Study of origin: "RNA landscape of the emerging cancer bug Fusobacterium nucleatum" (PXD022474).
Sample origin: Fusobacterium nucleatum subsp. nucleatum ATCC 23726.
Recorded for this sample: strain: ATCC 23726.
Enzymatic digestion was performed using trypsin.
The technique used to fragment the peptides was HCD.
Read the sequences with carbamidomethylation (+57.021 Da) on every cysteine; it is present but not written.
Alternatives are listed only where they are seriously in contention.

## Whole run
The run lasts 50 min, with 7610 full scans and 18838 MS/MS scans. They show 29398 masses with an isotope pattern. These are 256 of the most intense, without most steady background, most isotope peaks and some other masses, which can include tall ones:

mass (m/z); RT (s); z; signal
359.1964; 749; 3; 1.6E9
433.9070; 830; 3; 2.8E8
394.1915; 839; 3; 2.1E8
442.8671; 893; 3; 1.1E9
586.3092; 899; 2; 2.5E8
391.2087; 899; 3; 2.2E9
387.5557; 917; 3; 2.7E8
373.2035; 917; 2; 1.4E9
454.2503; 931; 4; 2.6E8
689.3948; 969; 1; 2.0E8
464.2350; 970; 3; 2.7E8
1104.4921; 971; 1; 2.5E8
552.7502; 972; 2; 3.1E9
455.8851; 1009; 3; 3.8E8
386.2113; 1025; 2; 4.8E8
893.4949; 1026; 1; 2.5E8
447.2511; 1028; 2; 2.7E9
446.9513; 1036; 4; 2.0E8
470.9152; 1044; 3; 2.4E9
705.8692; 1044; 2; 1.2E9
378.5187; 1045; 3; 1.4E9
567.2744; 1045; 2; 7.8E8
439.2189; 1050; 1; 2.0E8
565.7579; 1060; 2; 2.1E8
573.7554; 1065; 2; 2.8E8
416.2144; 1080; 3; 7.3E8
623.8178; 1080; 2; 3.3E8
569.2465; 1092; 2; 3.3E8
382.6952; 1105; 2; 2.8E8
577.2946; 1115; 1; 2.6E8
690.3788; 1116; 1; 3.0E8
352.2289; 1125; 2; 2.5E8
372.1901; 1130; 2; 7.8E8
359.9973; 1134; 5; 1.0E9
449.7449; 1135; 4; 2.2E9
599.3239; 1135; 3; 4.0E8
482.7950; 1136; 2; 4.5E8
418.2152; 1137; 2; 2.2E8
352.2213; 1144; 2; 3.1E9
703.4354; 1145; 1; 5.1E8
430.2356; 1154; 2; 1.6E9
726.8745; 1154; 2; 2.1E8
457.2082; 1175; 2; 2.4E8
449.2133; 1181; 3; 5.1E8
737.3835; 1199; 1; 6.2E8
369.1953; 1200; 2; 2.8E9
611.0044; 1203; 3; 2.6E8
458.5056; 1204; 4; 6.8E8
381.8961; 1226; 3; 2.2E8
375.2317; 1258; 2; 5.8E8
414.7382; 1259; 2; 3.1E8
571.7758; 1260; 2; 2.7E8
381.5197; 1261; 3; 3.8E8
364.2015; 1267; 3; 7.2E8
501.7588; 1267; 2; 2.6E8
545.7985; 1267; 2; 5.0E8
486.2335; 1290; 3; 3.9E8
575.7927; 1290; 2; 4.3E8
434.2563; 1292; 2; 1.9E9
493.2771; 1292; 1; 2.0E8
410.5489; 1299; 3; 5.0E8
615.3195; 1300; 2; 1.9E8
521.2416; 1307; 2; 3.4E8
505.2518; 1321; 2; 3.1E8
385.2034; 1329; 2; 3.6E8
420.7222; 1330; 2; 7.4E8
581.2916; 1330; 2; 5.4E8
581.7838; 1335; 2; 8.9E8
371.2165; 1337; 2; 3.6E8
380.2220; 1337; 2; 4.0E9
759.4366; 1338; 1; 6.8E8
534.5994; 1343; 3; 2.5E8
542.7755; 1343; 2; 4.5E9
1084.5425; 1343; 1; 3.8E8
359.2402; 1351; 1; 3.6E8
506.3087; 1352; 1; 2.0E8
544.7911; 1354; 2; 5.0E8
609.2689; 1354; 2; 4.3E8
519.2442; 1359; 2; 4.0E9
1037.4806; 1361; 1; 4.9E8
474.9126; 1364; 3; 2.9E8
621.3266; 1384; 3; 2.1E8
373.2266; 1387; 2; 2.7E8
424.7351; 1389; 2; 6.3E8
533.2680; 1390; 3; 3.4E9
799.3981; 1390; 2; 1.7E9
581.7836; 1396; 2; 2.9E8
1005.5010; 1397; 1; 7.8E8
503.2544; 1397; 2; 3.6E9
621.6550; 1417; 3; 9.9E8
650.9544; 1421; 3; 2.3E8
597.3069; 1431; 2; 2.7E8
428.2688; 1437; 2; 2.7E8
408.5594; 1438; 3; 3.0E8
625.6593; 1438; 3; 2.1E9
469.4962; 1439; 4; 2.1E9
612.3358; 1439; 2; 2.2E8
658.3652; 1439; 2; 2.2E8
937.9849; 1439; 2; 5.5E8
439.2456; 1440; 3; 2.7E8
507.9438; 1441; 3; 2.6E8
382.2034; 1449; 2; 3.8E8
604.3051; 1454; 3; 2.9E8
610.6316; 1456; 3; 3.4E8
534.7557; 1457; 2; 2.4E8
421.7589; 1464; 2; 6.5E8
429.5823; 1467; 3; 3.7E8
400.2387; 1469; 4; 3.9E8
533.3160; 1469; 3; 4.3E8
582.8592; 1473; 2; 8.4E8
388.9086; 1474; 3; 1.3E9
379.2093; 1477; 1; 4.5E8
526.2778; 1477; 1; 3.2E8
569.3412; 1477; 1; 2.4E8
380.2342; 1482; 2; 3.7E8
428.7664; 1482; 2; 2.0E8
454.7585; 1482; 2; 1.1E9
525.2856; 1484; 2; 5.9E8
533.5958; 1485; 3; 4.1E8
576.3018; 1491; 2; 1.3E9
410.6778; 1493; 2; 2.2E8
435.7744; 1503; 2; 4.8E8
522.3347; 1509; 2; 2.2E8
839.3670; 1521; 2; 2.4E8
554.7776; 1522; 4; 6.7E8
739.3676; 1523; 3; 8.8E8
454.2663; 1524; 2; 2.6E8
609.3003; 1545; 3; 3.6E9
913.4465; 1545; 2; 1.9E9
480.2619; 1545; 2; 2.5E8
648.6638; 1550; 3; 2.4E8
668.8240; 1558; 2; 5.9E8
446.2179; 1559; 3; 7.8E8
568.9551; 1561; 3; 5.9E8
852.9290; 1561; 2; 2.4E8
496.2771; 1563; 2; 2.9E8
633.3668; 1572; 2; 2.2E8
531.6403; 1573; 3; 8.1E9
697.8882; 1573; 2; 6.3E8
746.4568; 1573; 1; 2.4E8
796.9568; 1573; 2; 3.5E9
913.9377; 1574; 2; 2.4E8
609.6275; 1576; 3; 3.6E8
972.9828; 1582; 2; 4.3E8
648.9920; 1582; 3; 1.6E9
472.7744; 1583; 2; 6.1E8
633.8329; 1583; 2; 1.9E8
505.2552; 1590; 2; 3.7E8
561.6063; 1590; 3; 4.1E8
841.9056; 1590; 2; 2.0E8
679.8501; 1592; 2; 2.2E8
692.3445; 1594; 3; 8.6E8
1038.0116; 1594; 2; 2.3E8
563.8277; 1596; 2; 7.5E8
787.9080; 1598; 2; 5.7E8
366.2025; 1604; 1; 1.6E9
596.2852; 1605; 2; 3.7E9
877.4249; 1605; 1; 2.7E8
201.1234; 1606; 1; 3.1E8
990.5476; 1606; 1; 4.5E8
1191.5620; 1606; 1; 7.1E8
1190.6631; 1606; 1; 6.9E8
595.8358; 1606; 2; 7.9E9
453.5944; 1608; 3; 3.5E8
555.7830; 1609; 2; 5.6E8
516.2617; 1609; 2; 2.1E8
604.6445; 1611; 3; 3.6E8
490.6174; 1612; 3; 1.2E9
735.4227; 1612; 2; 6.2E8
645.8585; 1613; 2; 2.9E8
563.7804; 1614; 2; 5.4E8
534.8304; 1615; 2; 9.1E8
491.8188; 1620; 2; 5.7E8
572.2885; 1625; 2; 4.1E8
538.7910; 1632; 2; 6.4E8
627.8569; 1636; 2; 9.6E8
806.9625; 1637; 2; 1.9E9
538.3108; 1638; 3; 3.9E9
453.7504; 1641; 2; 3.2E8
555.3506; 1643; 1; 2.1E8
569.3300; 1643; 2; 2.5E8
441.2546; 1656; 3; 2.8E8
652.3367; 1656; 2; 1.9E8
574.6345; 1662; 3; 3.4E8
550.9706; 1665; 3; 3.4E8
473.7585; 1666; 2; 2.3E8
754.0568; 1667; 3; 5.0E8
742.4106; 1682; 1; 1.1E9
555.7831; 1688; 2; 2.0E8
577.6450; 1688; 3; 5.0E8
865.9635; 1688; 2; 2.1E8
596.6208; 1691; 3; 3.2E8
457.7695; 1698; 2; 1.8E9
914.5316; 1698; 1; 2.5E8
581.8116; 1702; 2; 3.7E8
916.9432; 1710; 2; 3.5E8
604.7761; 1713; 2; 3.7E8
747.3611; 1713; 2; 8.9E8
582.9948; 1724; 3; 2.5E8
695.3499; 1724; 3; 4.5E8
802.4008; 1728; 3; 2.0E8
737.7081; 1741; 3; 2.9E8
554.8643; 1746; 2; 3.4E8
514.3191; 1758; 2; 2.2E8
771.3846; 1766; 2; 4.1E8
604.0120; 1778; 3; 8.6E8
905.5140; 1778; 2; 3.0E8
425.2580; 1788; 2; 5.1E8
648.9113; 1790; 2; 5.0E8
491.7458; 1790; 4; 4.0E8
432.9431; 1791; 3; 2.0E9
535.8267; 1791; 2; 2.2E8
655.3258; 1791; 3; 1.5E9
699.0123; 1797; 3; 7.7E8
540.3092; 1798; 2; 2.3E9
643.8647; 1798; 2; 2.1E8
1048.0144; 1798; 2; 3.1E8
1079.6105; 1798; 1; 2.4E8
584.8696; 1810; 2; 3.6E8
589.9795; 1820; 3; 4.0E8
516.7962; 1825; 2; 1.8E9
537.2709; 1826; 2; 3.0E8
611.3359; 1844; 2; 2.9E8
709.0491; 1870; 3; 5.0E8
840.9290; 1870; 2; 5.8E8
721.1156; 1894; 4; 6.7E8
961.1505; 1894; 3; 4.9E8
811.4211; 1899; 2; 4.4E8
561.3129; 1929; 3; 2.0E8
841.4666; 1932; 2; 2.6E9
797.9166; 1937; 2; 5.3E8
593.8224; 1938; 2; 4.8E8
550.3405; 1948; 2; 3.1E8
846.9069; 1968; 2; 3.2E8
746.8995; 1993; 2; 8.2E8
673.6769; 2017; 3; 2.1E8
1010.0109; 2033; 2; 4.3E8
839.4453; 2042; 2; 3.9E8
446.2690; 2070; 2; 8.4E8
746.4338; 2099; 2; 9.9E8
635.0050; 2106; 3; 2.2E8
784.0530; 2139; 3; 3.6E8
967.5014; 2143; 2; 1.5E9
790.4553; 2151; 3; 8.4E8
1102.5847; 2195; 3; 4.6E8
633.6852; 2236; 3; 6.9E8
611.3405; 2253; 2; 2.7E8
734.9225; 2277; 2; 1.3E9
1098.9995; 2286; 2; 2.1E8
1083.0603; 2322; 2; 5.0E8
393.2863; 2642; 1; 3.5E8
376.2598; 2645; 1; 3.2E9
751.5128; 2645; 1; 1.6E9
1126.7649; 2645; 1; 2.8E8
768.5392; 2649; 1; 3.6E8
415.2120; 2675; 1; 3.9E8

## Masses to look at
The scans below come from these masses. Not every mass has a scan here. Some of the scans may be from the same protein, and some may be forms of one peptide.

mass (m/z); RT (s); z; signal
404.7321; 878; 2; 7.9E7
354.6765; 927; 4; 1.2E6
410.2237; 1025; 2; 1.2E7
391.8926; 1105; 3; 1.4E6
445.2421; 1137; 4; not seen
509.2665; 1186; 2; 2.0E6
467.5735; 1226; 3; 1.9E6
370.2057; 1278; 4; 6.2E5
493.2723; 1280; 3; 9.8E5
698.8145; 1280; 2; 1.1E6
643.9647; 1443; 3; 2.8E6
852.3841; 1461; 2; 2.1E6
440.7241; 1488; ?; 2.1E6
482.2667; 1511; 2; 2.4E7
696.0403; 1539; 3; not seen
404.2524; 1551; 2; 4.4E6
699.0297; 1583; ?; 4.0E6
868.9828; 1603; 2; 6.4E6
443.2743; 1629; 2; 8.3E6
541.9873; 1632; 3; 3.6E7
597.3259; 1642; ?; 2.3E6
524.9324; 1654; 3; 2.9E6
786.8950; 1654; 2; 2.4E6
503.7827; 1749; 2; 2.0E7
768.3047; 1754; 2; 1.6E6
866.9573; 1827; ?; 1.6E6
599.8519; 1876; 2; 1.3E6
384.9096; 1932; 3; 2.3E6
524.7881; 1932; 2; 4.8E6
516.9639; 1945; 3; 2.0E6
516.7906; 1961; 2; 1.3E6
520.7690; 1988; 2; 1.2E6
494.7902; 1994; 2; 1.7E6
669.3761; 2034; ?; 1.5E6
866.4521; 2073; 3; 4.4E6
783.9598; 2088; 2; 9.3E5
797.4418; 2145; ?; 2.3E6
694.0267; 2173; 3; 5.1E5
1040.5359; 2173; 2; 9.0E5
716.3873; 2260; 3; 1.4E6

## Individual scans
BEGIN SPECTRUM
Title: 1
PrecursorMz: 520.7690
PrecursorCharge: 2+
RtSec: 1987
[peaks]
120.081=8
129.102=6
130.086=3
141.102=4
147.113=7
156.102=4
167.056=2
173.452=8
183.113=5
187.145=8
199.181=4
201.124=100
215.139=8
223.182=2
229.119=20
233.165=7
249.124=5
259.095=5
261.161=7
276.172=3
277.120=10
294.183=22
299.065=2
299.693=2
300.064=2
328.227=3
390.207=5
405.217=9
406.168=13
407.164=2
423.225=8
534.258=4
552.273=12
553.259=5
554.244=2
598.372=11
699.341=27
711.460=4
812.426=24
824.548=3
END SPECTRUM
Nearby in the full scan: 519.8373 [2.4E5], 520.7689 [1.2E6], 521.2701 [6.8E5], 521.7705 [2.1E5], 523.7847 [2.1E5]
Ion assignments:
- 120.081: imm F
- 129.102: y_1-H2O+
- 130.086: y_1-NH3+
- 147.113: y_1+
- 201.124: a_2+
- 229.119: b_2+
- 233.165: int. IF-CO
- 249.124: int. FE-CO
- 259.095: int. EE
- 261.161: int. IF
- 276.172: y_2-H2O+
- 277.120: int. FE
- 294.183: y_2+
- 390.207: int. IFE
- 405.217: y_3-H2O+
- 423.225: y_3+
- 534.258: y_4-H2O+
- 552.273: y_4+
- 699.341: y_5+
- 812.426: y_6+
ID: DIIFEEFK [confident, 98%]

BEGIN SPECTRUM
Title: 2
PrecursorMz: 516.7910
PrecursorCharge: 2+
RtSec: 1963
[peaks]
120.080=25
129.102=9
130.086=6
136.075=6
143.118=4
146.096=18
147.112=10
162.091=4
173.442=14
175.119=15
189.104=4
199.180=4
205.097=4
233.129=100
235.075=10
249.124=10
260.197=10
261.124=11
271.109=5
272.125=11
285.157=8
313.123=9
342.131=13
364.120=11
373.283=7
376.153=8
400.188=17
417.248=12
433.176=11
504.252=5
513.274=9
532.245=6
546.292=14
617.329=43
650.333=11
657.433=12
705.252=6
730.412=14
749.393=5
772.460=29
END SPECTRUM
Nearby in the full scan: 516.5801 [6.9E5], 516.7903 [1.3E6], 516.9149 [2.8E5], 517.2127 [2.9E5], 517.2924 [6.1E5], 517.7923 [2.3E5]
Ion assignments:
- 120.080: imm F
- 129.102: y_1-H2O+
- 130.086: y_1-NH3+
- 147.112: y_1+
- 233.129: a_2+
- 260.197: y_2+
- 261.124: b_2+
- 272.125: int. DGV
- 285.157: int. GVQ
- 373.283: y_3+
- 376.153: b_3+
- 433.176: b_4+
- 504.252: a_5+
- 532.245: b_5+
- 657.433: y_6+
- 772.460: y_7+
ID: (+26)-SFDGVQILK [fairly confident, 85%] or something unlisted [doubtful, 15%]

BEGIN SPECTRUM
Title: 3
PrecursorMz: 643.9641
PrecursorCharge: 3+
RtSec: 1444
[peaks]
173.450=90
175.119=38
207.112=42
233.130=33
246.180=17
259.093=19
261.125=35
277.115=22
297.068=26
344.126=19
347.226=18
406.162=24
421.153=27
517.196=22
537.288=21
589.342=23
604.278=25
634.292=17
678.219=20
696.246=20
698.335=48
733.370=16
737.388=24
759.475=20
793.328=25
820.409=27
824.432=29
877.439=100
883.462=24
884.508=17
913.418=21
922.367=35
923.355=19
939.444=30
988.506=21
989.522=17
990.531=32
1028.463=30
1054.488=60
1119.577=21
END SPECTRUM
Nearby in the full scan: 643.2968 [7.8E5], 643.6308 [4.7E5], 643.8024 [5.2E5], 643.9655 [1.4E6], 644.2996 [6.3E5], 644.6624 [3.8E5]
Ion assignments:
- 406.162: int. EFE
- 517.196: b_4-H2O+
- 698.335: y_12++
- 733.370: y_6+
- 793.328: b_6-H2O+
- 820.409: y_7+
- 877.439: y_8+
- 922.367: b_7-H2O+
- 923.355: b_7-NH3+
- 990.531: y_9+
- 1119.577: y_10+
ID: QNYEFEEIGSTENNKK [leaning, 80%] or something unlisted [doubtful, 20%]

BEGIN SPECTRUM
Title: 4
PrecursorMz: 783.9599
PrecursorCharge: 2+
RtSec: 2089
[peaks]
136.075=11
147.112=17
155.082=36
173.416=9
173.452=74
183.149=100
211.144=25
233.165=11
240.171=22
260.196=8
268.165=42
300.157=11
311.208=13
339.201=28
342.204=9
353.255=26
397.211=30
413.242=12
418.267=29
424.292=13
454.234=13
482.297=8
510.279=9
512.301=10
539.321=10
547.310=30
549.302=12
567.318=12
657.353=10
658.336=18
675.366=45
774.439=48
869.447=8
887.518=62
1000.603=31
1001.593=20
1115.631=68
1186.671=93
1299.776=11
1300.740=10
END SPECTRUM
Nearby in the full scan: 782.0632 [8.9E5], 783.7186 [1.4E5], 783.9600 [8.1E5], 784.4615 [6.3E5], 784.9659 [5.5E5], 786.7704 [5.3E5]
Ion assignments:
- 147.112: y_1+
- 155.082: int. GP
- 183.149: int. PI-CO
- 211.144: int. PI
- 240.171: a_3+
- 260.196: y_2+
- 268.165: b_3+
- 300.157: int. IAD
- 339.201: int. GPIA
- 342.204: int. DIL
- 397.211: int. PIAD
- 413.242: int. IADI
- 418.267: y_4+
- 539.321: a_6+
- 547.310: y_5+
- 549.302: b_6-H2O+
- 567.318: b_6+
- 657.353: y_6-H2O+
- 658.336: y_6-NH3+
- 675.366: y_6+
- 774.439: y_7+
- 887.518: y_8+
- 1000.603: y_9+
- 1115.631: y_10+
- 1186.671: y_11+
ID: IGPIADILVQEGTLK [confident, 99%]

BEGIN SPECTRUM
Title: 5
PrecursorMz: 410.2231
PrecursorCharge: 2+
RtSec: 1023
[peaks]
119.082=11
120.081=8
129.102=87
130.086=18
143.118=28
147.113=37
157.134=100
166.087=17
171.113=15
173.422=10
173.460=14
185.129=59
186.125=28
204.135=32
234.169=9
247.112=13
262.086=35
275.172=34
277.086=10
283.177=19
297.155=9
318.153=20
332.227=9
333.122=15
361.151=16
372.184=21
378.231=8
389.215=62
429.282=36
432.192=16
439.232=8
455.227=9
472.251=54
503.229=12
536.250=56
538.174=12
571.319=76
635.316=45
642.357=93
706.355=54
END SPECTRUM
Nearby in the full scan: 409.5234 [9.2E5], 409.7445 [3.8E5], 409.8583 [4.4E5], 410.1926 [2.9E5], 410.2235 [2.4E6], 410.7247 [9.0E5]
Ion assignments:
- 129.102: y_1-H2O+
- 130.086: y_1-NH3+
- 143.118: int. AV-CO
- 147.113: y_1+
- 157.134: a_2+
- 171.113: int. AV
- 185.129: b_2+
- 186.125: y_2-H2O+
- 204.135: y_2+
- 247.112: int. VM(ox)
- 262.086: int. M(ox)N
- 275.172: y_3+
- 333.122: int. M(ox)NA
- 389.215: y_4+
- 432.192: int. AVM(ox)N
- 472.251: y_5-CH4SO+
- 536.250: y_5+
- 571.319: y_6-CH4SO+
- 635.316: y_6+
- 642.357: y_7-CH4SO+
- 706.355: y_7+
ID: IAVM(ox)NAGK [confident, 99%]

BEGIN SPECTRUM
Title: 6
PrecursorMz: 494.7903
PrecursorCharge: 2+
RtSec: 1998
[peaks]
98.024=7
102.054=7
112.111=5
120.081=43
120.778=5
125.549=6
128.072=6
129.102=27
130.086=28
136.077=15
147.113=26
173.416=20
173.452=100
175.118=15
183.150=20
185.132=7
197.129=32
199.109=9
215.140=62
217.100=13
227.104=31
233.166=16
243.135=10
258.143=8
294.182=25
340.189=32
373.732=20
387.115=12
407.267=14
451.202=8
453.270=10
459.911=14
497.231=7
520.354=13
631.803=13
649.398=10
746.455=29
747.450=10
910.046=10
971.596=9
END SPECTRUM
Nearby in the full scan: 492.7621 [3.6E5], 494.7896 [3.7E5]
Ion assignments:
- 102.054: a_1+
- 120.081: imm F
- 129.102: y_1-H2O+
- 130.086: y_1-NH3+
- 147.113: y_1+
- 199.109: int. PE-CO
- 215.140: a_2+
- 227.104: int. PE
- 243.135: b_2+
- 294.182: y_2+
- 340.189: b_3+
- 373.732: y_6++
- 407.267: y_3+
- 453.270: int. LPEI
- 520.354: y_4+
- 649.398: y_5+
- 746.455: y_6+
ID: ELPEILFK [confident, 99%]

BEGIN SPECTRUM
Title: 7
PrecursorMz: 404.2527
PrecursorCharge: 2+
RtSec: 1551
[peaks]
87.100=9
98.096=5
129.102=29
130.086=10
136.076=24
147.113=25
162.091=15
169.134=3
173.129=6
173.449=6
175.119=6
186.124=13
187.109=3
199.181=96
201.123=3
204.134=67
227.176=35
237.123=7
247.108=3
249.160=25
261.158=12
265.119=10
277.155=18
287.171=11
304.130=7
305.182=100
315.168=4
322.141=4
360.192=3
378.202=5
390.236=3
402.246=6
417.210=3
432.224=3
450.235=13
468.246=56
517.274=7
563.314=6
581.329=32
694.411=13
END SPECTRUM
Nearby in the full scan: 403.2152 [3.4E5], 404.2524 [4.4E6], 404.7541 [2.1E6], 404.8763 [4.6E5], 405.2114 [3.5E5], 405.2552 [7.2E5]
Ion assignments:
- 129.102: y_1-H2O+
- 130.086: y_1-NH3+
- 136.076: imm Y
- 147.113: y_1+
- 186.124: y_2-H2O+
- 187.109: y_2-NH3+
- 199.181: a_2+
- 204.134: y_2+
- 227.176: b_2+
- 237.123: int. YT-CO
- 247.108: int. YT-H2O
- 249.160: int. IY-CO
- 265.119: int. YT
- 277.155: int. IY
- 287.171: y_3-H2O+
- 304.130: int. YTG-H2O
- 305.182: y_3+
- 322.141: int. YTG
- 360.192: int. IYT-H2O
- 378.202: int. IYT
- 390.236: int. LIY
- 450.235: y_4-H2O+
- 468.246: y_4+
- 563.314: y_5-H2O+
- 581.329: y_5+
- 694.411: y_6+
ID: ILIYTGK [confident, 99%]

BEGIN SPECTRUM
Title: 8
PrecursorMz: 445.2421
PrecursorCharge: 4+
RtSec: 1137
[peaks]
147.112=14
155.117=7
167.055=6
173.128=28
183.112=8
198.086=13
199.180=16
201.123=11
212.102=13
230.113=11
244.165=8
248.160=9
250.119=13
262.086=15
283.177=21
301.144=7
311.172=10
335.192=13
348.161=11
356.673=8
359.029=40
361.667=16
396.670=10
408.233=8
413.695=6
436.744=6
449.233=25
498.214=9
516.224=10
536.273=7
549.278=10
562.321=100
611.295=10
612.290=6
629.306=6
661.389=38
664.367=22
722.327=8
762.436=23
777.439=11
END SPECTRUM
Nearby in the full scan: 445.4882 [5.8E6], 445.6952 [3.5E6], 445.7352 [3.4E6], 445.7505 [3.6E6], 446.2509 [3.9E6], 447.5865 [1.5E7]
Ion assignments:
- 147.112: y_1+
- 536.273: y_4+
- 549.278: b_9-NH3++
- 664.367: y_5+
ID: LVEEECKLLKLM(ox)EK [fairly confident, 85%] or something unlisted [doubtful, 15%]

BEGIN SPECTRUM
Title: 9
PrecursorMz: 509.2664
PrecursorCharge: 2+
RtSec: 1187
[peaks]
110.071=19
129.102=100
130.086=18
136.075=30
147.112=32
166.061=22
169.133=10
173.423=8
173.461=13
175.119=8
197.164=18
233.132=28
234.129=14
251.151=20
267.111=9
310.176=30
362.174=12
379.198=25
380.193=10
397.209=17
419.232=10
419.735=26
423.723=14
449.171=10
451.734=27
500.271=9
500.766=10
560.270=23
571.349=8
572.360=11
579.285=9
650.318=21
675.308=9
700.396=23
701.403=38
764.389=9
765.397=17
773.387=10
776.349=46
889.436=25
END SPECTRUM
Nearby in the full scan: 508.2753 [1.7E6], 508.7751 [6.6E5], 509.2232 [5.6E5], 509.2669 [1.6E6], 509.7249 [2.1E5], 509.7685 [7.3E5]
Ion assignments:
- 129.102: y_1-H2O+
- 130.086: y_1-NH3+
- 136.075: imm Y
- 147.112: y_1+
- 310.176: y_2+
- 379.198: y_3-H2O+
- 397.209: y_3+
- 560.270: y_4+
- 675.308: y_5+
- 776.349: y_6+
- 889.436: y_7+
ID: KITDYSYK [fairly confident, 95%]

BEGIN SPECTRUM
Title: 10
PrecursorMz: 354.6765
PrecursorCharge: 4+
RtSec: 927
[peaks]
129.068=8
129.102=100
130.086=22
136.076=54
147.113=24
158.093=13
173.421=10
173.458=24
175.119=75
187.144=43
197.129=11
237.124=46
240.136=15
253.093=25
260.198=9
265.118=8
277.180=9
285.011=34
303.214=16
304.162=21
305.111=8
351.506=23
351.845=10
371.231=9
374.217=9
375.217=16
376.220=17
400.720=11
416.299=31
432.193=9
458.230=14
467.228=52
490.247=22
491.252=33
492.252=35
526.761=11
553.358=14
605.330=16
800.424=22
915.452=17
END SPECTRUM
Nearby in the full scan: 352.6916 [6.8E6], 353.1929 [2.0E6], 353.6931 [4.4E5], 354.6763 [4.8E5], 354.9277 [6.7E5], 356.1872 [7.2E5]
Ion assignments:
- 136.076: imm Y
- 158.093: y_1-NH3+
- 175.119: y_1+
- 277.180: y_4++
- 303.214: y_2+
- 351.506: y_8+++
- 400.720: y_6++
- 416.299: y_3+
- 458.230: y_7++
- 526.761: y_8++
- 553.358: y_4+
- 800.424: y_6+
- 915.452: y_7+
ID: VTYHDSCHLKR [confident, 99%]

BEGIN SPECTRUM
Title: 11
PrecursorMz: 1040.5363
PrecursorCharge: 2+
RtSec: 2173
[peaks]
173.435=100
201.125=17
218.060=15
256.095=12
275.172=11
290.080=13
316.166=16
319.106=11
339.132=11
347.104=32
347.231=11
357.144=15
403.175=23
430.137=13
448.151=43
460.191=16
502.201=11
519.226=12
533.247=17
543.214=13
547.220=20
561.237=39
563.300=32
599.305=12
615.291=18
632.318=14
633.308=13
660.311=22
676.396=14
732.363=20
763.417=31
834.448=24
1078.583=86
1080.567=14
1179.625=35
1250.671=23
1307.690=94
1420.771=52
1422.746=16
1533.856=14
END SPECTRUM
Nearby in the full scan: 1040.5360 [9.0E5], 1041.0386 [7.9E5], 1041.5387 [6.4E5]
Ion assignments:
- 201.125: b_2+
- 218.060: int. GC
- 290.080: int. CE
- 316.166: int. PFA
- 319.106: int. TGC
- 347.104: int. GCE
- 347.231: y_3+
- 448.151: int. TGCE
- 460.191: int. GCEI
- 519.226: a_5+
- 547.220: b_5+
- 563.300: y_5+
- 660.311: b_6+
- 676.396: y_6+
- 763.417: y_7+
- 834.448: y_8+
- 1078.583: y_10+
- 1179.625: y_11+
- 1250.671: y_12+
- 1307.690: y_13+
- 1420.771: y_14+
- 1533.856: y_15+
ID: VTGCEIIGATPFASLTDSLK [confident, 99%]

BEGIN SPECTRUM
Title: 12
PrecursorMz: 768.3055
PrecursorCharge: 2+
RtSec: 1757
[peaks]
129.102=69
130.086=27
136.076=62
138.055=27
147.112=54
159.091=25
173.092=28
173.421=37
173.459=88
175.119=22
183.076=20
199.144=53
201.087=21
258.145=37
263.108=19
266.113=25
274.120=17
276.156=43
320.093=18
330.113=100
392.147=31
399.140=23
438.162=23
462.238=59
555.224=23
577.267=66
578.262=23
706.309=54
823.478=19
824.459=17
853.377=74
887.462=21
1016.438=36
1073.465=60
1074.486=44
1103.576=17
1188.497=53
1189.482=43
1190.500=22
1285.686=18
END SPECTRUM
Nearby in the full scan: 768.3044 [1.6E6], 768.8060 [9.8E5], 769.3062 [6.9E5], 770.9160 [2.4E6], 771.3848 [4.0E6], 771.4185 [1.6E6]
Ion assignments:
- 129.102: y_1-H2O+
- 130.086: y_1-NH3+
- 136.076: imm Y
- 147.112: y_1+
- 159.091: imm W
- 173.092: a_2+
- 183.076: b_2-H2O+
- 201.087: b_2+
- 258.145: y_2-H2O+
- 276.156: y_2+
- 320.093: int. M(ox)N(deam)G
- 330.113: b_3-H2O+
- 392.147: int. FED
- 462.238: y_3+
- 577.267: y_4+
- 706.309: y_5+
- 853.377: y_6+
- 1016.438: y_7+
- 1073.465: y_8+
- 1188.497: y_9+
ID: EAM(ox)N(deam)GYFEDWEK [fairly confident, 90%]

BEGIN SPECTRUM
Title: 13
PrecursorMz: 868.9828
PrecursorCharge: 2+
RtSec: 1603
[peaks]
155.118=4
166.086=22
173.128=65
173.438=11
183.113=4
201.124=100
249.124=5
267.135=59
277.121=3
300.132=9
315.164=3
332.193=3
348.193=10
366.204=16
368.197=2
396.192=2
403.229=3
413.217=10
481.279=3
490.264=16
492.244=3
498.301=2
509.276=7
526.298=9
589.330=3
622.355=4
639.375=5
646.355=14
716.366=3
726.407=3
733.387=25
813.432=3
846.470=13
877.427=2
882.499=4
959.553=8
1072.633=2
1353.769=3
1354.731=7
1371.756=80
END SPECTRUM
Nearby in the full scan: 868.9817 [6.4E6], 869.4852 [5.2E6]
Ion assignments: -
ID: no confident match

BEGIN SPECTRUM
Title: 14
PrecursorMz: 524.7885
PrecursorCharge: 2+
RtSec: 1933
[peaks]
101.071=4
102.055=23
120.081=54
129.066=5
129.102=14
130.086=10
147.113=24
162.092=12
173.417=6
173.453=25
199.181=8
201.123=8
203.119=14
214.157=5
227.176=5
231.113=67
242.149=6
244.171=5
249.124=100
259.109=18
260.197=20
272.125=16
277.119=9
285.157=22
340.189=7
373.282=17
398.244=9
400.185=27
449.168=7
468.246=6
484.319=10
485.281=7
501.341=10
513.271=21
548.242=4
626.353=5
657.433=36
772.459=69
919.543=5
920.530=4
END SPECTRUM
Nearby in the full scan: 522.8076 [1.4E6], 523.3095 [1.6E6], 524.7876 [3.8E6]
Against scan 2, this peptide measures about 15.99 Da heavier. Recurring here: that scan's y_1+, y_2+, y_3+, y_6+ and y_7+. Moved by the same mass: that scan's b_2+ to 277.119, b_4+ to 449.168, b_5+ to 548.242.
Ion assignments:
- 101.071: imm Q
- 102.055: a_1+
- 120.081: imm F
- 129.102: y_1-H2O+
- 130.086: y_1-NH3+
- 147.113: y_1+
- 199.181: int. IL-CO
- 214.157: int. QI-CO
- 227.176: int. IL
- 242.149: int. QI
- 249.124: a_2+
- 259.109: b_2-H2O+
- 260.197: y_2+
- 272.125: int. DGV
- 277.119: b_2+
- 285.157: int. GVQ
- 373.282: y_3+
- 398.244: int. GVQI
- 400.185: int. DGVQ
- 449.168: b_4+
- 484.319: y_4-NH3+
- 501.341: y_4+
- 548.242: b_5+
- 657.433: y_6+
- 772.459: y_7+
ID: (ac)-SFDGVQILK [fairly confident, 90%]

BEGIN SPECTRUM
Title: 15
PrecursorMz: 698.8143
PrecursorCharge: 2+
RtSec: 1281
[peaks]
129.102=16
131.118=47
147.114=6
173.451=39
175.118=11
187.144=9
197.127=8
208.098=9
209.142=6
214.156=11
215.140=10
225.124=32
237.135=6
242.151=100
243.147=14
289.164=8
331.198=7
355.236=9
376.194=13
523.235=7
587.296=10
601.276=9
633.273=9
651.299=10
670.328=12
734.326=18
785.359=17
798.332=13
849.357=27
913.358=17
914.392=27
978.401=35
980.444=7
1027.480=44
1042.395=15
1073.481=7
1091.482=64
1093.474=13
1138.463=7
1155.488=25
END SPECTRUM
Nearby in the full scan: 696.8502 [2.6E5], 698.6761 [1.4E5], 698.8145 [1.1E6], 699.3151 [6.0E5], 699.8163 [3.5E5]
Ion assignments:
- 175.118: y_1+
- 214.156: a_2+
- 225.124: b_2-NH3+
- 242.151: b_2+
- 289.164: y_2+
- 355.236: b_3+
- 376.194: y_3+
- 523.235: y_4+
- 587.296: y_5-CH4SO+
- 633.273: y_5-H2O+
- 651.299: y_5+
- 734.326: y_6-CH4SO+
- 798.332: y_6+
- 849.357: y_7-CH4SO+
- 913.358: y_7+
- 978.401: y_8-CH4SO+
- 1042.395: y_8+
- 1091.482: y_9-CH4SO+
- 1138.463: y_9-NH3+
- 1155.488: y_9+
ID: LQLEDM(ox)QM(ox)SNR [confident, 99%]

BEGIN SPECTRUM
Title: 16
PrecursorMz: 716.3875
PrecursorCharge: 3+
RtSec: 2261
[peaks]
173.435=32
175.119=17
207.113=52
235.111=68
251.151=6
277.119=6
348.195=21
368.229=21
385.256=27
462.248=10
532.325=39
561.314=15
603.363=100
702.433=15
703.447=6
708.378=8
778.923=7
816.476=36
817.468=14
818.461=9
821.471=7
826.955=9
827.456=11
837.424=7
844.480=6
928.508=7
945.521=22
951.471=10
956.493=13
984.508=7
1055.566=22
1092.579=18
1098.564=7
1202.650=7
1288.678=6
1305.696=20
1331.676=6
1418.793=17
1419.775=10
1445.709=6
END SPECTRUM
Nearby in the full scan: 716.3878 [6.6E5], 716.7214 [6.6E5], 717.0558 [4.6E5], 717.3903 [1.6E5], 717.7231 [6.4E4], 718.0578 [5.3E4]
Ion assignments:
- 175.119: y_1+
- 207.113: a_2+
- 235.111: b_2+
- 251.151: int. HL
- 277.119: int. FE
- 348.195: b_3+
- 368.229: y_3-NH3+
- 385.256: y_3+
- 462.248: int. PHLN
- 532.325: y_4+
- 561.314: int. PHLNV
- 603.363: y_5+
- 702.433: y_6+
- 816.476: y_7+
- 826.955: y_14++
- 827.456: y_14++ 13C
- 928.508: a_8+
- 945.521: y_8+
- 956.493: b_8+
- 1055.566: b_9+
- 1092.579: y_9+
- 1202.650: b_10+
- 1288.678: y_11-NH3+
- 1305.696: y_11+
- 1331.676: b_11+
- 1418.793: y_12+
- 1445.709: b_12+
ID: YALFPHLNVFENVAFPLR [confident, 99%]

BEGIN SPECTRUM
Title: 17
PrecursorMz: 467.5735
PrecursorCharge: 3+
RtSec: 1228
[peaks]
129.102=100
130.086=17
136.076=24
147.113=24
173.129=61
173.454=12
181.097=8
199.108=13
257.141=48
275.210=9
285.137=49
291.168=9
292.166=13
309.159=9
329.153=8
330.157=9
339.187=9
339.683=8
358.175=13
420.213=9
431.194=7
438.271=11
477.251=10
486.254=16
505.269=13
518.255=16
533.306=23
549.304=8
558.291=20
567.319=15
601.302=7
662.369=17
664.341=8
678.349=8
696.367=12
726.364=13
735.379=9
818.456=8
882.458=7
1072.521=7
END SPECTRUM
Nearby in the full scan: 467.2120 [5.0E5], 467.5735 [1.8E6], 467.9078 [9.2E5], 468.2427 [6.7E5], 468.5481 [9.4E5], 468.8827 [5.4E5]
Ion assignments:
- 129.102: y_1-H2O+
- 130.086: y_1-NH3+
- 136.076: imm Y
- 147.113: y_1+
- 173.129: a_2+
- 275.210: y_2+
- 339.683: y_5-H2O++
- 358.175: int. KND
- 438.271: y_3+
- 549.304: y_4-H2O+
- 558.291: b_5+
- 567.319: y_4+
- 678.349: y_5-H2O+
- 696.367: y_5+
- 1072.521: y_8+
ID: SIKNDFEEYKK [confident, 99%]

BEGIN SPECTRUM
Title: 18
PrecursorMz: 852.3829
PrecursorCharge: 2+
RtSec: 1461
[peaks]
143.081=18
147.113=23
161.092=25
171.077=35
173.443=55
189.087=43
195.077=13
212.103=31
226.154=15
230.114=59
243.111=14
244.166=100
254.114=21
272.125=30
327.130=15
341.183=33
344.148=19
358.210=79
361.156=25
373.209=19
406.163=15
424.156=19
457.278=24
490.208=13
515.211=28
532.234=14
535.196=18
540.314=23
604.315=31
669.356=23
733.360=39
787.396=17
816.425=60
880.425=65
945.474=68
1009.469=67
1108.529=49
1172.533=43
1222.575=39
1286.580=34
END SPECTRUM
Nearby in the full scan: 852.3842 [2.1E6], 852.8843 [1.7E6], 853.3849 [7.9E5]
Ion assignments:
- 147.113: y_1+
- 161.092: a_2+
- 171.077: b_2-H2O+
- 189.087: b_2+
- 212.103: int. NP
- 226.154: y_2-H2O+
- 230.114: int. TQ
- 243.111: int. QN
- 244.166: y_2+
- 272.125: b_3-H2O+
- 341.183: y_3-NH3+
- 358.210: y_3+
- 361.156: int. M(ox)VN
- 406.163: int. EFE
- 424.156: int. FEM(ox)
- 457.278: y_4+
- 515.211: b_5-NH3+
- 532.234: b_5+
- 540.314: y_5-CH4SO+
- 604.315: y_5+
- 669.356: y_6-CH4SO+
- 733.360: y_6+
- 816.425: y_7-CH4SO+
- 880.425: y_7+
- 945.474: y_8-CH4SO+
- 1009.469: y_8+
- 1108.529: y_9-CH4SO+
- 1172.533: y_9+
- 1222.575: y_10-CH4SO+
- 1286.580: y_10+
ID: TSTQNYEFEM(ox)VNPK [confident, 99%]

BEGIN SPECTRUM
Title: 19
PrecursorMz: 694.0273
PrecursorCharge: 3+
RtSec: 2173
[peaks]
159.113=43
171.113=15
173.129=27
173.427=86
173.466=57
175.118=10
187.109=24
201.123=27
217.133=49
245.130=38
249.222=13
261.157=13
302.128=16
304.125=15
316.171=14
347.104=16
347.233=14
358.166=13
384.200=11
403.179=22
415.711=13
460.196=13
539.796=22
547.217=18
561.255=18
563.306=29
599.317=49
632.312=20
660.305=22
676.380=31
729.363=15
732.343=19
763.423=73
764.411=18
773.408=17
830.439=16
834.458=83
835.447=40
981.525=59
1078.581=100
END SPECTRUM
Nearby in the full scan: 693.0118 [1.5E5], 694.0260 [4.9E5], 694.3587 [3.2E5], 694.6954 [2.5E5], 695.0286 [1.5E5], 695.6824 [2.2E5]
The same neutral mass as scan 11, at another charge and at about the same time. The peaks in common include that scan's b_5+, b_6+, y_3+, y_5+, y_6+, y_7+, y_8+ and y_10+.
Ion assignments:
- 171.113: int. IG
- 173.129: a_2+
- 201.123: b_2+
- 217.133: int. PF-CO
- 245.130: int. PF
- 347.104: int. GCE
- 347.233: y_3+
- 539.796: y_10++
- 547.217: b_5+
- 563.306: y_5+
- 632.312: a_6+
- 660.305: b_6+
- 676.380: y_6+
- 763.423: y_7+
- 834.458: y_8+
- 981.525: y_9+
- 1078.581: y_10+
ID: VTGCEIIGATPFASLTDSLK [confident, 99%]

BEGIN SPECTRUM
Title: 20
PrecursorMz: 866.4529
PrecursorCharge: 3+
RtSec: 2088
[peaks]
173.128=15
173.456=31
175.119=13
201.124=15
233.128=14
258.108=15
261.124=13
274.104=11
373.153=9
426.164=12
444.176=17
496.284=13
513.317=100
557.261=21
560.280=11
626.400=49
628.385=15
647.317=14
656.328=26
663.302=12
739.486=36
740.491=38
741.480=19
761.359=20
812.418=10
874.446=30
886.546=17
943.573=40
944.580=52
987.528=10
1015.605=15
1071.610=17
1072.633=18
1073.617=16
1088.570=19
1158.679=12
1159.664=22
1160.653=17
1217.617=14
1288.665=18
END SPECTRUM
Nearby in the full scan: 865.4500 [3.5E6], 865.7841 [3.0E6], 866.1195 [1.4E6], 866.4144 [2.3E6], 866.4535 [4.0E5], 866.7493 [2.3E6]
Ion assignments: -
ID: unassigned

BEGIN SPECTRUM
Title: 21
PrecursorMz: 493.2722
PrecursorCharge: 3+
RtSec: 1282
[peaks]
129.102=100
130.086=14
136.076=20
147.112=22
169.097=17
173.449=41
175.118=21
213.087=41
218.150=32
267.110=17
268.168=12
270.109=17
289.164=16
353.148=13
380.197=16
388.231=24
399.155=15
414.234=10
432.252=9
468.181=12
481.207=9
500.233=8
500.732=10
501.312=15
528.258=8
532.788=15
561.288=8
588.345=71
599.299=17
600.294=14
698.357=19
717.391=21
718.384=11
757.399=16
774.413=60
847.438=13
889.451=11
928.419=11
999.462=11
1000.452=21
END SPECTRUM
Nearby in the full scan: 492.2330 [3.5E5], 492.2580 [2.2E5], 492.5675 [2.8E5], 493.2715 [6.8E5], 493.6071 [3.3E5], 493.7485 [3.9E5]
Ion assignments:
- 129.102: a_2+
- 130.086: y_1-NH3+
- 147.112: y_1+
- 218.150: y_2+
- 268.168: b_3-NH3+
- 414.234: b_4+
- 432.252: y_4+
- 481.207: int. HEVD
- 532.788: y_10++
- 561.288: y_5+
- 698.357: y_6+
ID: GVKEPGVLHEVDAK [fairly confident, 90%]

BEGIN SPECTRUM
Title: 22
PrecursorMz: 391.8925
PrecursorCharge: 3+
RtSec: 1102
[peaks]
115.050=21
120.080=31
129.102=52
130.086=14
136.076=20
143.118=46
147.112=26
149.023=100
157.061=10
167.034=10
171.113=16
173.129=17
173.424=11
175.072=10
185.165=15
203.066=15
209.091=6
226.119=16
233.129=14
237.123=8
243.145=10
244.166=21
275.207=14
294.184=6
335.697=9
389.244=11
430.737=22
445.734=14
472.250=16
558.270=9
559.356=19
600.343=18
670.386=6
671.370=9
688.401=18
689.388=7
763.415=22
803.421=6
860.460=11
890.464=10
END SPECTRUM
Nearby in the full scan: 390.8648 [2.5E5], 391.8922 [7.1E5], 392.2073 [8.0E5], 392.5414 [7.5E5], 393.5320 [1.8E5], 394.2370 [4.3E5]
Ion assignments:
- 129.102: y_1-H2O+
- 130.086: y_1-NH3+
- 136.076: imm Y
- 147.112: y_1+
- 185.165: a_2+
- 244.166: y_2+
- 430.737: y_7++
- 472.250: y_4+
- 600.343: y_5+
- 763.415: y_6+
- 860.460: y_7+
ID: IVTPYKNNPK [confident, 99%]

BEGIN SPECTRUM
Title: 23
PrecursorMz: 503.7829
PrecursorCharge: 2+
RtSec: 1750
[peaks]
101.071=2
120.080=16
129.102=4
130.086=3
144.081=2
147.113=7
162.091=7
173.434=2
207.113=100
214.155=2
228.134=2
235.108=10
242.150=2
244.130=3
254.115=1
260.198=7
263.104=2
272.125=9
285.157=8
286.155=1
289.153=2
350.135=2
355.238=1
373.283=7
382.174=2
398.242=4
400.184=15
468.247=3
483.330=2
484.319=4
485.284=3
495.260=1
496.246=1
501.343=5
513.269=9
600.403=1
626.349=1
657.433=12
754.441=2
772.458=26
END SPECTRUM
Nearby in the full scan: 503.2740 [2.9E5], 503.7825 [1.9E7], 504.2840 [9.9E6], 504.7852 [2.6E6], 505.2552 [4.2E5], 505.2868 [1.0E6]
Relative to scan 2, the neutral mass is about 26.02 Da lighter. The peaks in common include that scan's y_1+, y_2+, y_3+, y_6+ and y_7+. Shifted by that mass: that scan's b_2+ to 235.108, b_3+ to 350.135.
Ion assignments:
- 101.071: imm Q
- 120.080: imm F
- 129.102: y_1-H2O+
- 130.086: y_1-NH3+
- 147.113: y_1+
- 207.113: a_2+
- 214.155: int. QI-CO
- 228.134: int. VQ
- 235.108: b_2+
- 242.150: int. QI
- 260.198: y_2+
- 263.104: int. FD
- 272.125: int. DGV
- 285.157: int. GVQ
- 350.135: b_3+
- 355.238: int. QIL
- 373.283: y_3+
- 398.242: int. GVQI
- 400.184: int. DGVQ
- 483.330: y_4-H2O+
- 484.319: y_4-NH3+
- 501.343: y_4+
- 600.403: y_5+
- 657.433: y_6+
- 754.441: y_7-H2O+
- 772.458: y_7+
ID: SFDGVQILK [confident, 99%]

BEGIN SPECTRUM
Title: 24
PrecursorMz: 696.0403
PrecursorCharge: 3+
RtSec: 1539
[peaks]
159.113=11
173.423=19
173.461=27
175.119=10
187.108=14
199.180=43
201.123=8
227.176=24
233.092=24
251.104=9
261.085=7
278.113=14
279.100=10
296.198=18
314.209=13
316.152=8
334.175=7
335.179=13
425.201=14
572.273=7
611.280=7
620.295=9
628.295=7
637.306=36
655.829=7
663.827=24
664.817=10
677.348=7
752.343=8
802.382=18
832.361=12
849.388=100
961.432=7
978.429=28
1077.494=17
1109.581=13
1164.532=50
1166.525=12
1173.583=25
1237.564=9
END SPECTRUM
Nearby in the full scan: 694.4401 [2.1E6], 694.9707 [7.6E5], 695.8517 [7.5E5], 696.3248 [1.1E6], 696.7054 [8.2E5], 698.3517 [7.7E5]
Ion assignments:
- 175.119: y_1+
- 296.198: int. LLS-H2O
- 314.209: int. LLS
- 316.152: int. SVE
- 425.201: y_7++
- 637.306: y_5+
- 752.343: y_6+
- 832.361: y_7-NH3+
- 849.388: y_7+
- 978.429: y_8+
- 1077.494: y_9+
- 1164.532: y_10+
ID: NNPKIKLLSVEPDANYNR picked at isotope +1 [leaning, 65%] or NN(deam)PKIKLLSVEPDANYNR [doubtful, 10%] or N(deam)NPKIKLLSVEPDANYNR [doubtful, 10%]
Either deamidation, or the instrument picked a heavier isotope.

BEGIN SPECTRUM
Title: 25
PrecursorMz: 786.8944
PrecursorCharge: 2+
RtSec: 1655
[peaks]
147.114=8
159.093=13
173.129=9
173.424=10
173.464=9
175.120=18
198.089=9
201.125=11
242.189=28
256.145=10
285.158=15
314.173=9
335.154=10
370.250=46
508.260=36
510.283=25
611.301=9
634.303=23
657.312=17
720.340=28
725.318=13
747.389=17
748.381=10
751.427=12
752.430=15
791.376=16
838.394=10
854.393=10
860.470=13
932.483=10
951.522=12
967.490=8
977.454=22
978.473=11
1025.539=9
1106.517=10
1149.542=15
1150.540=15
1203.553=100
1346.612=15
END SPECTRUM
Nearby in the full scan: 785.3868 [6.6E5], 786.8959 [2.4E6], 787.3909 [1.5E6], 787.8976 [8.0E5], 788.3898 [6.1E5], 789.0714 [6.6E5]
Ion assignments:
- 159.093: imm W
- 175.120: y_1+
- 242.189: b_2+
- 370.250: b_3+
- 508.260: y_4+
- 657.312: y_11-H2O++
- 720.340: y_6+
- 791.376: y_7+
- 977.454: y_8+
- 1106.517: y_9+
- 1203.553: y_10+
ID: LKQPEWAPDFGER [confident, 99%]

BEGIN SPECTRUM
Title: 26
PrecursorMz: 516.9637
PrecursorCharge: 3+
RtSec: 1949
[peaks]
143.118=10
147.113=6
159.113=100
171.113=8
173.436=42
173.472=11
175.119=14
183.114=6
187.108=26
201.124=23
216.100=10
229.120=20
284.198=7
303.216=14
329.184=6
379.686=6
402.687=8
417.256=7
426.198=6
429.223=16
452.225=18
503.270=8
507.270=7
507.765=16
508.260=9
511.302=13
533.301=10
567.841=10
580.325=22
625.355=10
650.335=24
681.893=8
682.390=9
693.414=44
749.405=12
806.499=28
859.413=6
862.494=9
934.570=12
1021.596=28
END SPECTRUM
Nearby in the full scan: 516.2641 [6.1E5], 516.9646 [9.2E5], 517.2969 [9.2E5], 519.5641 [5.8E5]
Ion assignments:
- 159.113: a_2+
- 175.119: y_1+
- 183.114: int. IS-H2O
- 187.108: b_2+
- 201.124: int. IS
- 216.100: int. SQ
- 229.120: int. LD
- 303.216: y_2+
- 329.184: int. ISQ
- 417.256: y_3+
- 511.302: y_8++
- 567.841: y_9++
- 580.325: y_4+
- 625.355: y_10++
- 681.893: y_11++
- 682.390: y_11++ 13C
- 693.414: y_5+
- 806.499: y_6+
- 934.570: y_7+
- 1021.596: y_8+
ID: SVLDISQILYNKR [confident, 99%]

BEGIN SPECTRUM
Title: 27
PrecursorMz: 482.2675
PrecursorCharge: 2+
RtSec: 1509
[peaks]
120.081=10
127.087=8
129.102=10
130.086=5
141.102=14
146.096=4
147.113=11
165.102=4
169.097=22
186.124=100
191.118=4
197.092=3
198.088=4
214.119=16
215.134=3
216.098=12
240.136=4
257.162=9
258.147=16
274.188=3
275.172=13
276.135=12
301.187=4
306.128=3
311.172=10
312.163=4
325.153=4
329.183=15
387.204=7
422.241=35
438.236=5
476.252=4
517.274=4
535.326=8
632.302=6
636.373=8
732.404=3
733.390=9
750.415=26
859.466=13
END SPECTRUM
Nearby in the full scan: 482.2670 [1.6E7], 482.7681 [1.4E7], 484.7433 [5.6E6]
Ion assignments:
- 120.081: imm F
- 129.102: y_1-H2O+
- 130.086: y_1-NH3+
- 147.113: y_1+
- 186.124: a_2+
- 197.092: b_2-NH3+
- 198.088: int. NT-H2O
- 214.119: b_2+
- 216.098: int. NT
- 257.162: y_2-H2O+
- 258.147: y_2-NH3+
- 275.172: y_2+
- 276.135: int. FQ
- 311.172: int. NTI-H2O
- 329.183: int. NTI
- 422.241: y_3+
- 476.252: int. NTIF
- 535.326: y_4+
- 636.373: y_5+
- 732.404: y_6-H2O+
- 733.390: y_6-NH3+
- 750.415: y_6+
ID: NVNTIFQK [confident, 99%]

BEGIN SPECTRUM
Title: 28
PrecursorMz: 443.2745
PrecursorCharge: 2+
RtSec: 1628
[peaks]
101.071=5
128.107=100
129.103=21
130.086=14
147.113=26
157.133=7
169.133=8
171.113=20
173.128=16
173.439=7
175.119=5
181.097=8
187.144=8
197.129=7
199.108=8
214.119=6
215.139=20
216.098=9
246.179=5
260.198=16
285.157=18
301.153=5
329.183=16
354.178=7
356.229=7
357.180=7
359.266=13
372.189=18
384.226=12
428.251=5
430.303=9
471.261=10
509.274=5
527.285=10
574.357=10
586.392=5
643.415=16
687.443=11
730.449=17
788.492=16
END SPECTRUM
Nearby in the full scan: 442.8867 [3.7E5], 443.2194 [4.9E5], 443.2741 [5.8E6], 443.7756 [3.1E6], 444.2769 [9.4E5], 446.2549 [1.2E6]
Ion assignments:
- 101.071: imm Q
- 129.103: y_1-H2O+
- 130.086: y_1-NH3+
- 147.113: y_1+
- 171.113: a_2+
- 181.097: b_2-H2O+
- 199.108: b_2+
- 246.179: y_2+
- 329.183: int. LSQ
- 359.266: y_3+
- 428.251: int. SQLV
- 509.274: b_5-H2O+
- 527.285: b_5+
- 574.357: y_5+
- 687.443: y_6+
- 788.492: y_7+
ID: PTLSQLVK [confident, 99%]

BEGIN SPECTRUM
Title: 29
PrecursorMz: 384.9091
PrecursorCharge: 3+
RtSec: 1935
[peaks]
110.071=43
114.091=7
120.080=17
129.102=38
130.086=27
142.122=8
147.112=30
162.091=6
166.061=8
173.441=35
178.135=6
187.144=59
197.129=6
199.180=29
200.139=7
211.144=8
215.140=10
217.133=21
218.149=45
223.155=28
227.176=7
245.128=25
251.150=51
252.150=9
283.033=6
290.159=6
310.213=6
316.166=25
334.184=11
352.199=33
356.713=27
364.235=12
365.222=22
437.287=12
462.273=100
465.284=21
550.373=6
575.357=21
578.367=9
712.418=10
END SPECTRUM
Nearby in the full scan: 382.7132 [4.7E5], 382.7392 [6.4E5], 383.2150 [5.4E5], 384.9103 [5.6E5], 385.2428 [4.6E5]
Ion assignments:
- 110.071: imm H
- 120.080: imm F
- 129.102: y_1-H2O+
- 130.086: y_1-NH3+
- 147.112: y_1+
- 187.144: int. LT-CO
- 197.129: int. LT-H2O
- 199.180: a_2+
- 200.139: y_2-H2O+
- 211.144: int. LP
- 215.140: int. LT
- 217.133: int. PF-CO
- 218.149: y_2+
- 223.155: int. IH-CO
- 227.176: b_2+
- 245.128: int. PF
- 251.150: int. IH
- 310.213: b_3-H2O+
- 316.166: int. PFA
- 352.199: int. TIH
- 356.713: y_6++
- 364.235: int. IHL
- 365.222: y_3+
- 462.273: y_4+
- 465.284: int. LTIH
- 550.373: a_5+
- 575.357: y_5+
- 578.367: b_5+
- 712.418: y_6+
ID: ILTIHLPFAK [confident, 99%]

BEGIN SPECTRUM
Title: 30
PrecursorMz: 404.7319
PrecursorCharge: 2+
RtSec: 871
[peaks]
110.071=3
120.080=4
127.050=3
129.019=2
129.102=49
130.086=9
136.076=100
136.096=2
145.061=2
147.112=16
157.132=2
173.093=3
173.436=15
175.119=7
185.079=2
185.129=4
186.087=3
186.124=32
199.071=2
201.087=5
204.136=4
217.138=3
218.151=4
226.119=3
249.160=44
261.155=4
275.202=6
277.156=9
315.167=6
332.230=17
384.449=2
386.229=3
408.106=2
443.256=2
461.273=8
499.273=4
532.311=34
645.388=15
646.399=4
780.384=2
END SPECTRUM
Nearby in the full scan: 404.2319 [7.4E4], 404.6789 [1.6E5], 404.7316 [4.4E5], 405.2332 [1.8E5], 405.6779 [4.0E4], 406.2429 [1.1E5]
Ion assignments: -
ID: unidentified

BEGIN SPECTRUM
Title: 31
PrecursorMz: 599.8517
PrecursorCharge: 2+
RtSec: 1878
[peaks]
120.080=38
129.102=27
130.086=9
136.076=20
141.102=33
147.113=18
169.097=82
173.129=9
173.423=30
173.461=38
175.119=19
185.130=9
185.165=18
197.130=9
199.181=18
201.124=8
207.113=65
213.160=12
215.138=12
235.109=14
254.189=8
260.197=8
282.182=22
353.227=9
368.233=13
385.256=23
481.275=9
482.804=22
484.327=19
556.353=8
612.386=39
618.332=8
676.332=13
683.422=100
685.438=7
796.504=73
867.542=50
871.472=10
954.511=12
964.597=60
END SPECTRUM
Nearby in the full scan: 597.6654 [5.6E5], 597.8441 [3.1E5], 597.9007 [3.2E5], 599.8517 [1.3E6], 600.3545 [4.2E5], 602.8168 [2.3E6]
Ion assignments:
- 120.080: imm F
- 141.102: int. PA-CO
- 169.097: int. PA
- 175.119: y_1+
- 185.130: int. AI
- 197.130: int. VP
- 207.113: a_2+
- 235.109: b_2+
- 282.182: int. PAI
- 368.233: y_3-NH3+
- 385.256: y_3+
- 482.804: y_9++
- 484.327: y_4+
- 612.386: y_5+
- 683.422: y_6+
- 796.504: y_7+
- 867.542: y_8+
- 964.597: y_9+
ID: SFPAIAQVPLR [confident, 99%]

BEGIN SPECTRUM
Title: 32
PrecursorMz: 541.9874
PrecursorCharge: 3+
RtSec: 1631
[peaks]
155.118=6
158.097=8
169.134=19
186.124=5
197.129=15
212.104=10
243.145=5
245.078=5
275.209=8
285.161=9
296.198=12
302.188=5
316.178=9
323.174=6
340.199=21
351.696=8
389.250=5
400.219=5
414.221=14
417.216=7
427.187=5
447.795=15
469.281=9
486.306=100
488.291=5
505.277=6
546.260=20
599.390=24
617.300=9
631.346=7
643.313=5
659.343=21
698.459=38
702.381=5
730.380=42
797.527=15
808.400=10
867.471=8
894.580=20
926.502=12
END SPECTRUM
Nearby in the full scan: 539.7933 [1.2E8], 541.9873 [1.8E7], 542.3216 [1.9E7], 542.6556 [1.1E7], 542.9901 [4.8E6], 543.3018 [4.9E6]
Ion assignments: -
ID: unknown

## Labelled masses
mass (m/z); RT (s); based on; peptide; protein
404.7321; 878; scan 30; unknown; -
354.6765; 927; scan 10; VTYHDSCHLKR; Putative iron-sulfur cluster-binding protein (D5REL8)
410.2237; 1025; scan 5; IAVM(ox)NAGK; potA
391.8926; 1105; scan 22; IVTPYKNNPK; ftcD
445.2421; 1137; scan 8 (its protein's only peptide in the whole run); LVEEECKLLKLM(ox)EK; UDP-glucose 4-epimerase (A0A2N6THB5) (rests on one peptide)
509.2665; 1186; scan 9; KITDYSYK; arsA
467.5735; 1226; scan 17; SIKNDFEEYKK; Uncharacterized protein (D5R9Y1)
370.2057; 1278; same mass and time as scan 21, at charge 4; GVKEPGVLHEVDAK; etfB
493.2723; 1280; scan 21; GVKEPGVLHEVDAK; etfB
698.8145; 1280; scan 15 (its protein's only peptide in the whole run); LQLEDM(ox)QM(ox)SNR; ABC transporter, ATP-binding protein (D5RBQ5) (rests on one peptide)
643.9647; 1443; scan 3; QNYEFEEIGSTENNKK (uncertain); Uncharacterized protein (D5R9Y1), if the peptide is right
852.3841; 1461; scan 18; TSTQNYEFEM(ox)VNPK; Uncharacterized protein (D5R9Y1)
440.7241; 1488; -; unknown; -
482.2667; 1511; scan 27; NVNTIFQK; potA
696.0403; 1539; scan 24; NNPKIKLLSVEPDANYNR picked at isotope +1 (uncertain); ftcD
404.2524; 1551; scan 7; ILIYTGK; arsA
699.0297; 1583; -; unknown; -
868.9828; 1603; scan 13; unknown; -
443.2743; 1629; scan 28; PTLSQLVK; rpsL
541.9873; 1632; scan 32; unknown; -
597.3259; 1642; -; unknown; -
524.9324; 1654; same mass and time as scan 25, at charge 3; LKQPEWAPDFGER; ftcD
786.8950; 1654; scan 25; LKQPEWAPDFGER; ftcD
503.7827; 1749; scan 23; SFDGVQILK; potA
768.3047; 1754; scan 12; EAM(ox)N(deam)GYFEDWEK; arsA
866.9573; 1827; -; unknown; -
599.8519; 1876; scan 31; SFPAIAQVPLR; Putative iron-sulfur cluster-binding protein (D5REL8)
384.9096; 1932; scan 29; ILTIHLPFAK; arsA
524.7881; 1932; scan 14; (ac)-SFDGVQILK; potA
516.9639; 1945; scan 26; SVLDISQILYNKR; Uncharacterized protein (D5R9Y1)
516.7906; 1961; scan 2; (+26)-SFDGVQILK; potA
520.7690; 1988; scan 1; DIIFEEFK; arsA
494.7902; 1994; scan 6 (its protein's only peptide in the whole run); ELPEILFK; Transporter, dicarboxylate/amino acid:cation Na+/H+ symporter family protein (D5RCE8) (rests on one peptide)
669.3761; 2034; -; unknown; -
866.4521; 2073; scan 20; unknown; -
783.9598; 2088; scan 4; IGPIADILVQEGTLK; infB
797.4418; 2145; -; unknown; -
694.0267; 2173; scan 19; VTGCEIIGATPFASLTDSLK; ftcD
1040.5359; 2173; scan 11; VTGCEIIGATPFASLTDSLK; ftcD
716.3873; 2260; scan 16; YALFPHLNVFENVAFPLR; potA

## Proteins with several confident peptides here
- Scans 1, 7, 9, 12 and 29: 5 peptides of arsenite-transporting ATPase (arsA, D5REL5). These scans cover residues 3-9, 181-188, 249-260, 327-336 and 370-377 of its 388 residues.
- Scans 2, 5, 14, 16, 23 and 27: 4 peptides of Spermidine/putrescine import ATP-binding protein PotA (potA, Q8RI39). These scans cover residues 14-22, 78-103 and 206-213 of its 376 residues.
- Scans 10 and 31: 2 peptides of Putative iron-sulfur cluster-binding protein (HMPREF0397_1653, D5REL8). These scans cover residues 450-460 and 607-617 of its 719 residues.
- Scans 11, 19, 22, 24 and 25: 4 peptides of glutamate formimidoyltransferase (ftcD, D5RBK0). These scans cover residues 23-46, 153-165 and 259-278 of its 321 residues.
- Scans 17, 18 and 26: 3 peptides of Uncharacterized protein (HMPREF0397_0016, D5R9Y1). These scans cover residues 61-71, 184-196 and 245-258 of its 370 residues. Scan 3 may belong here too.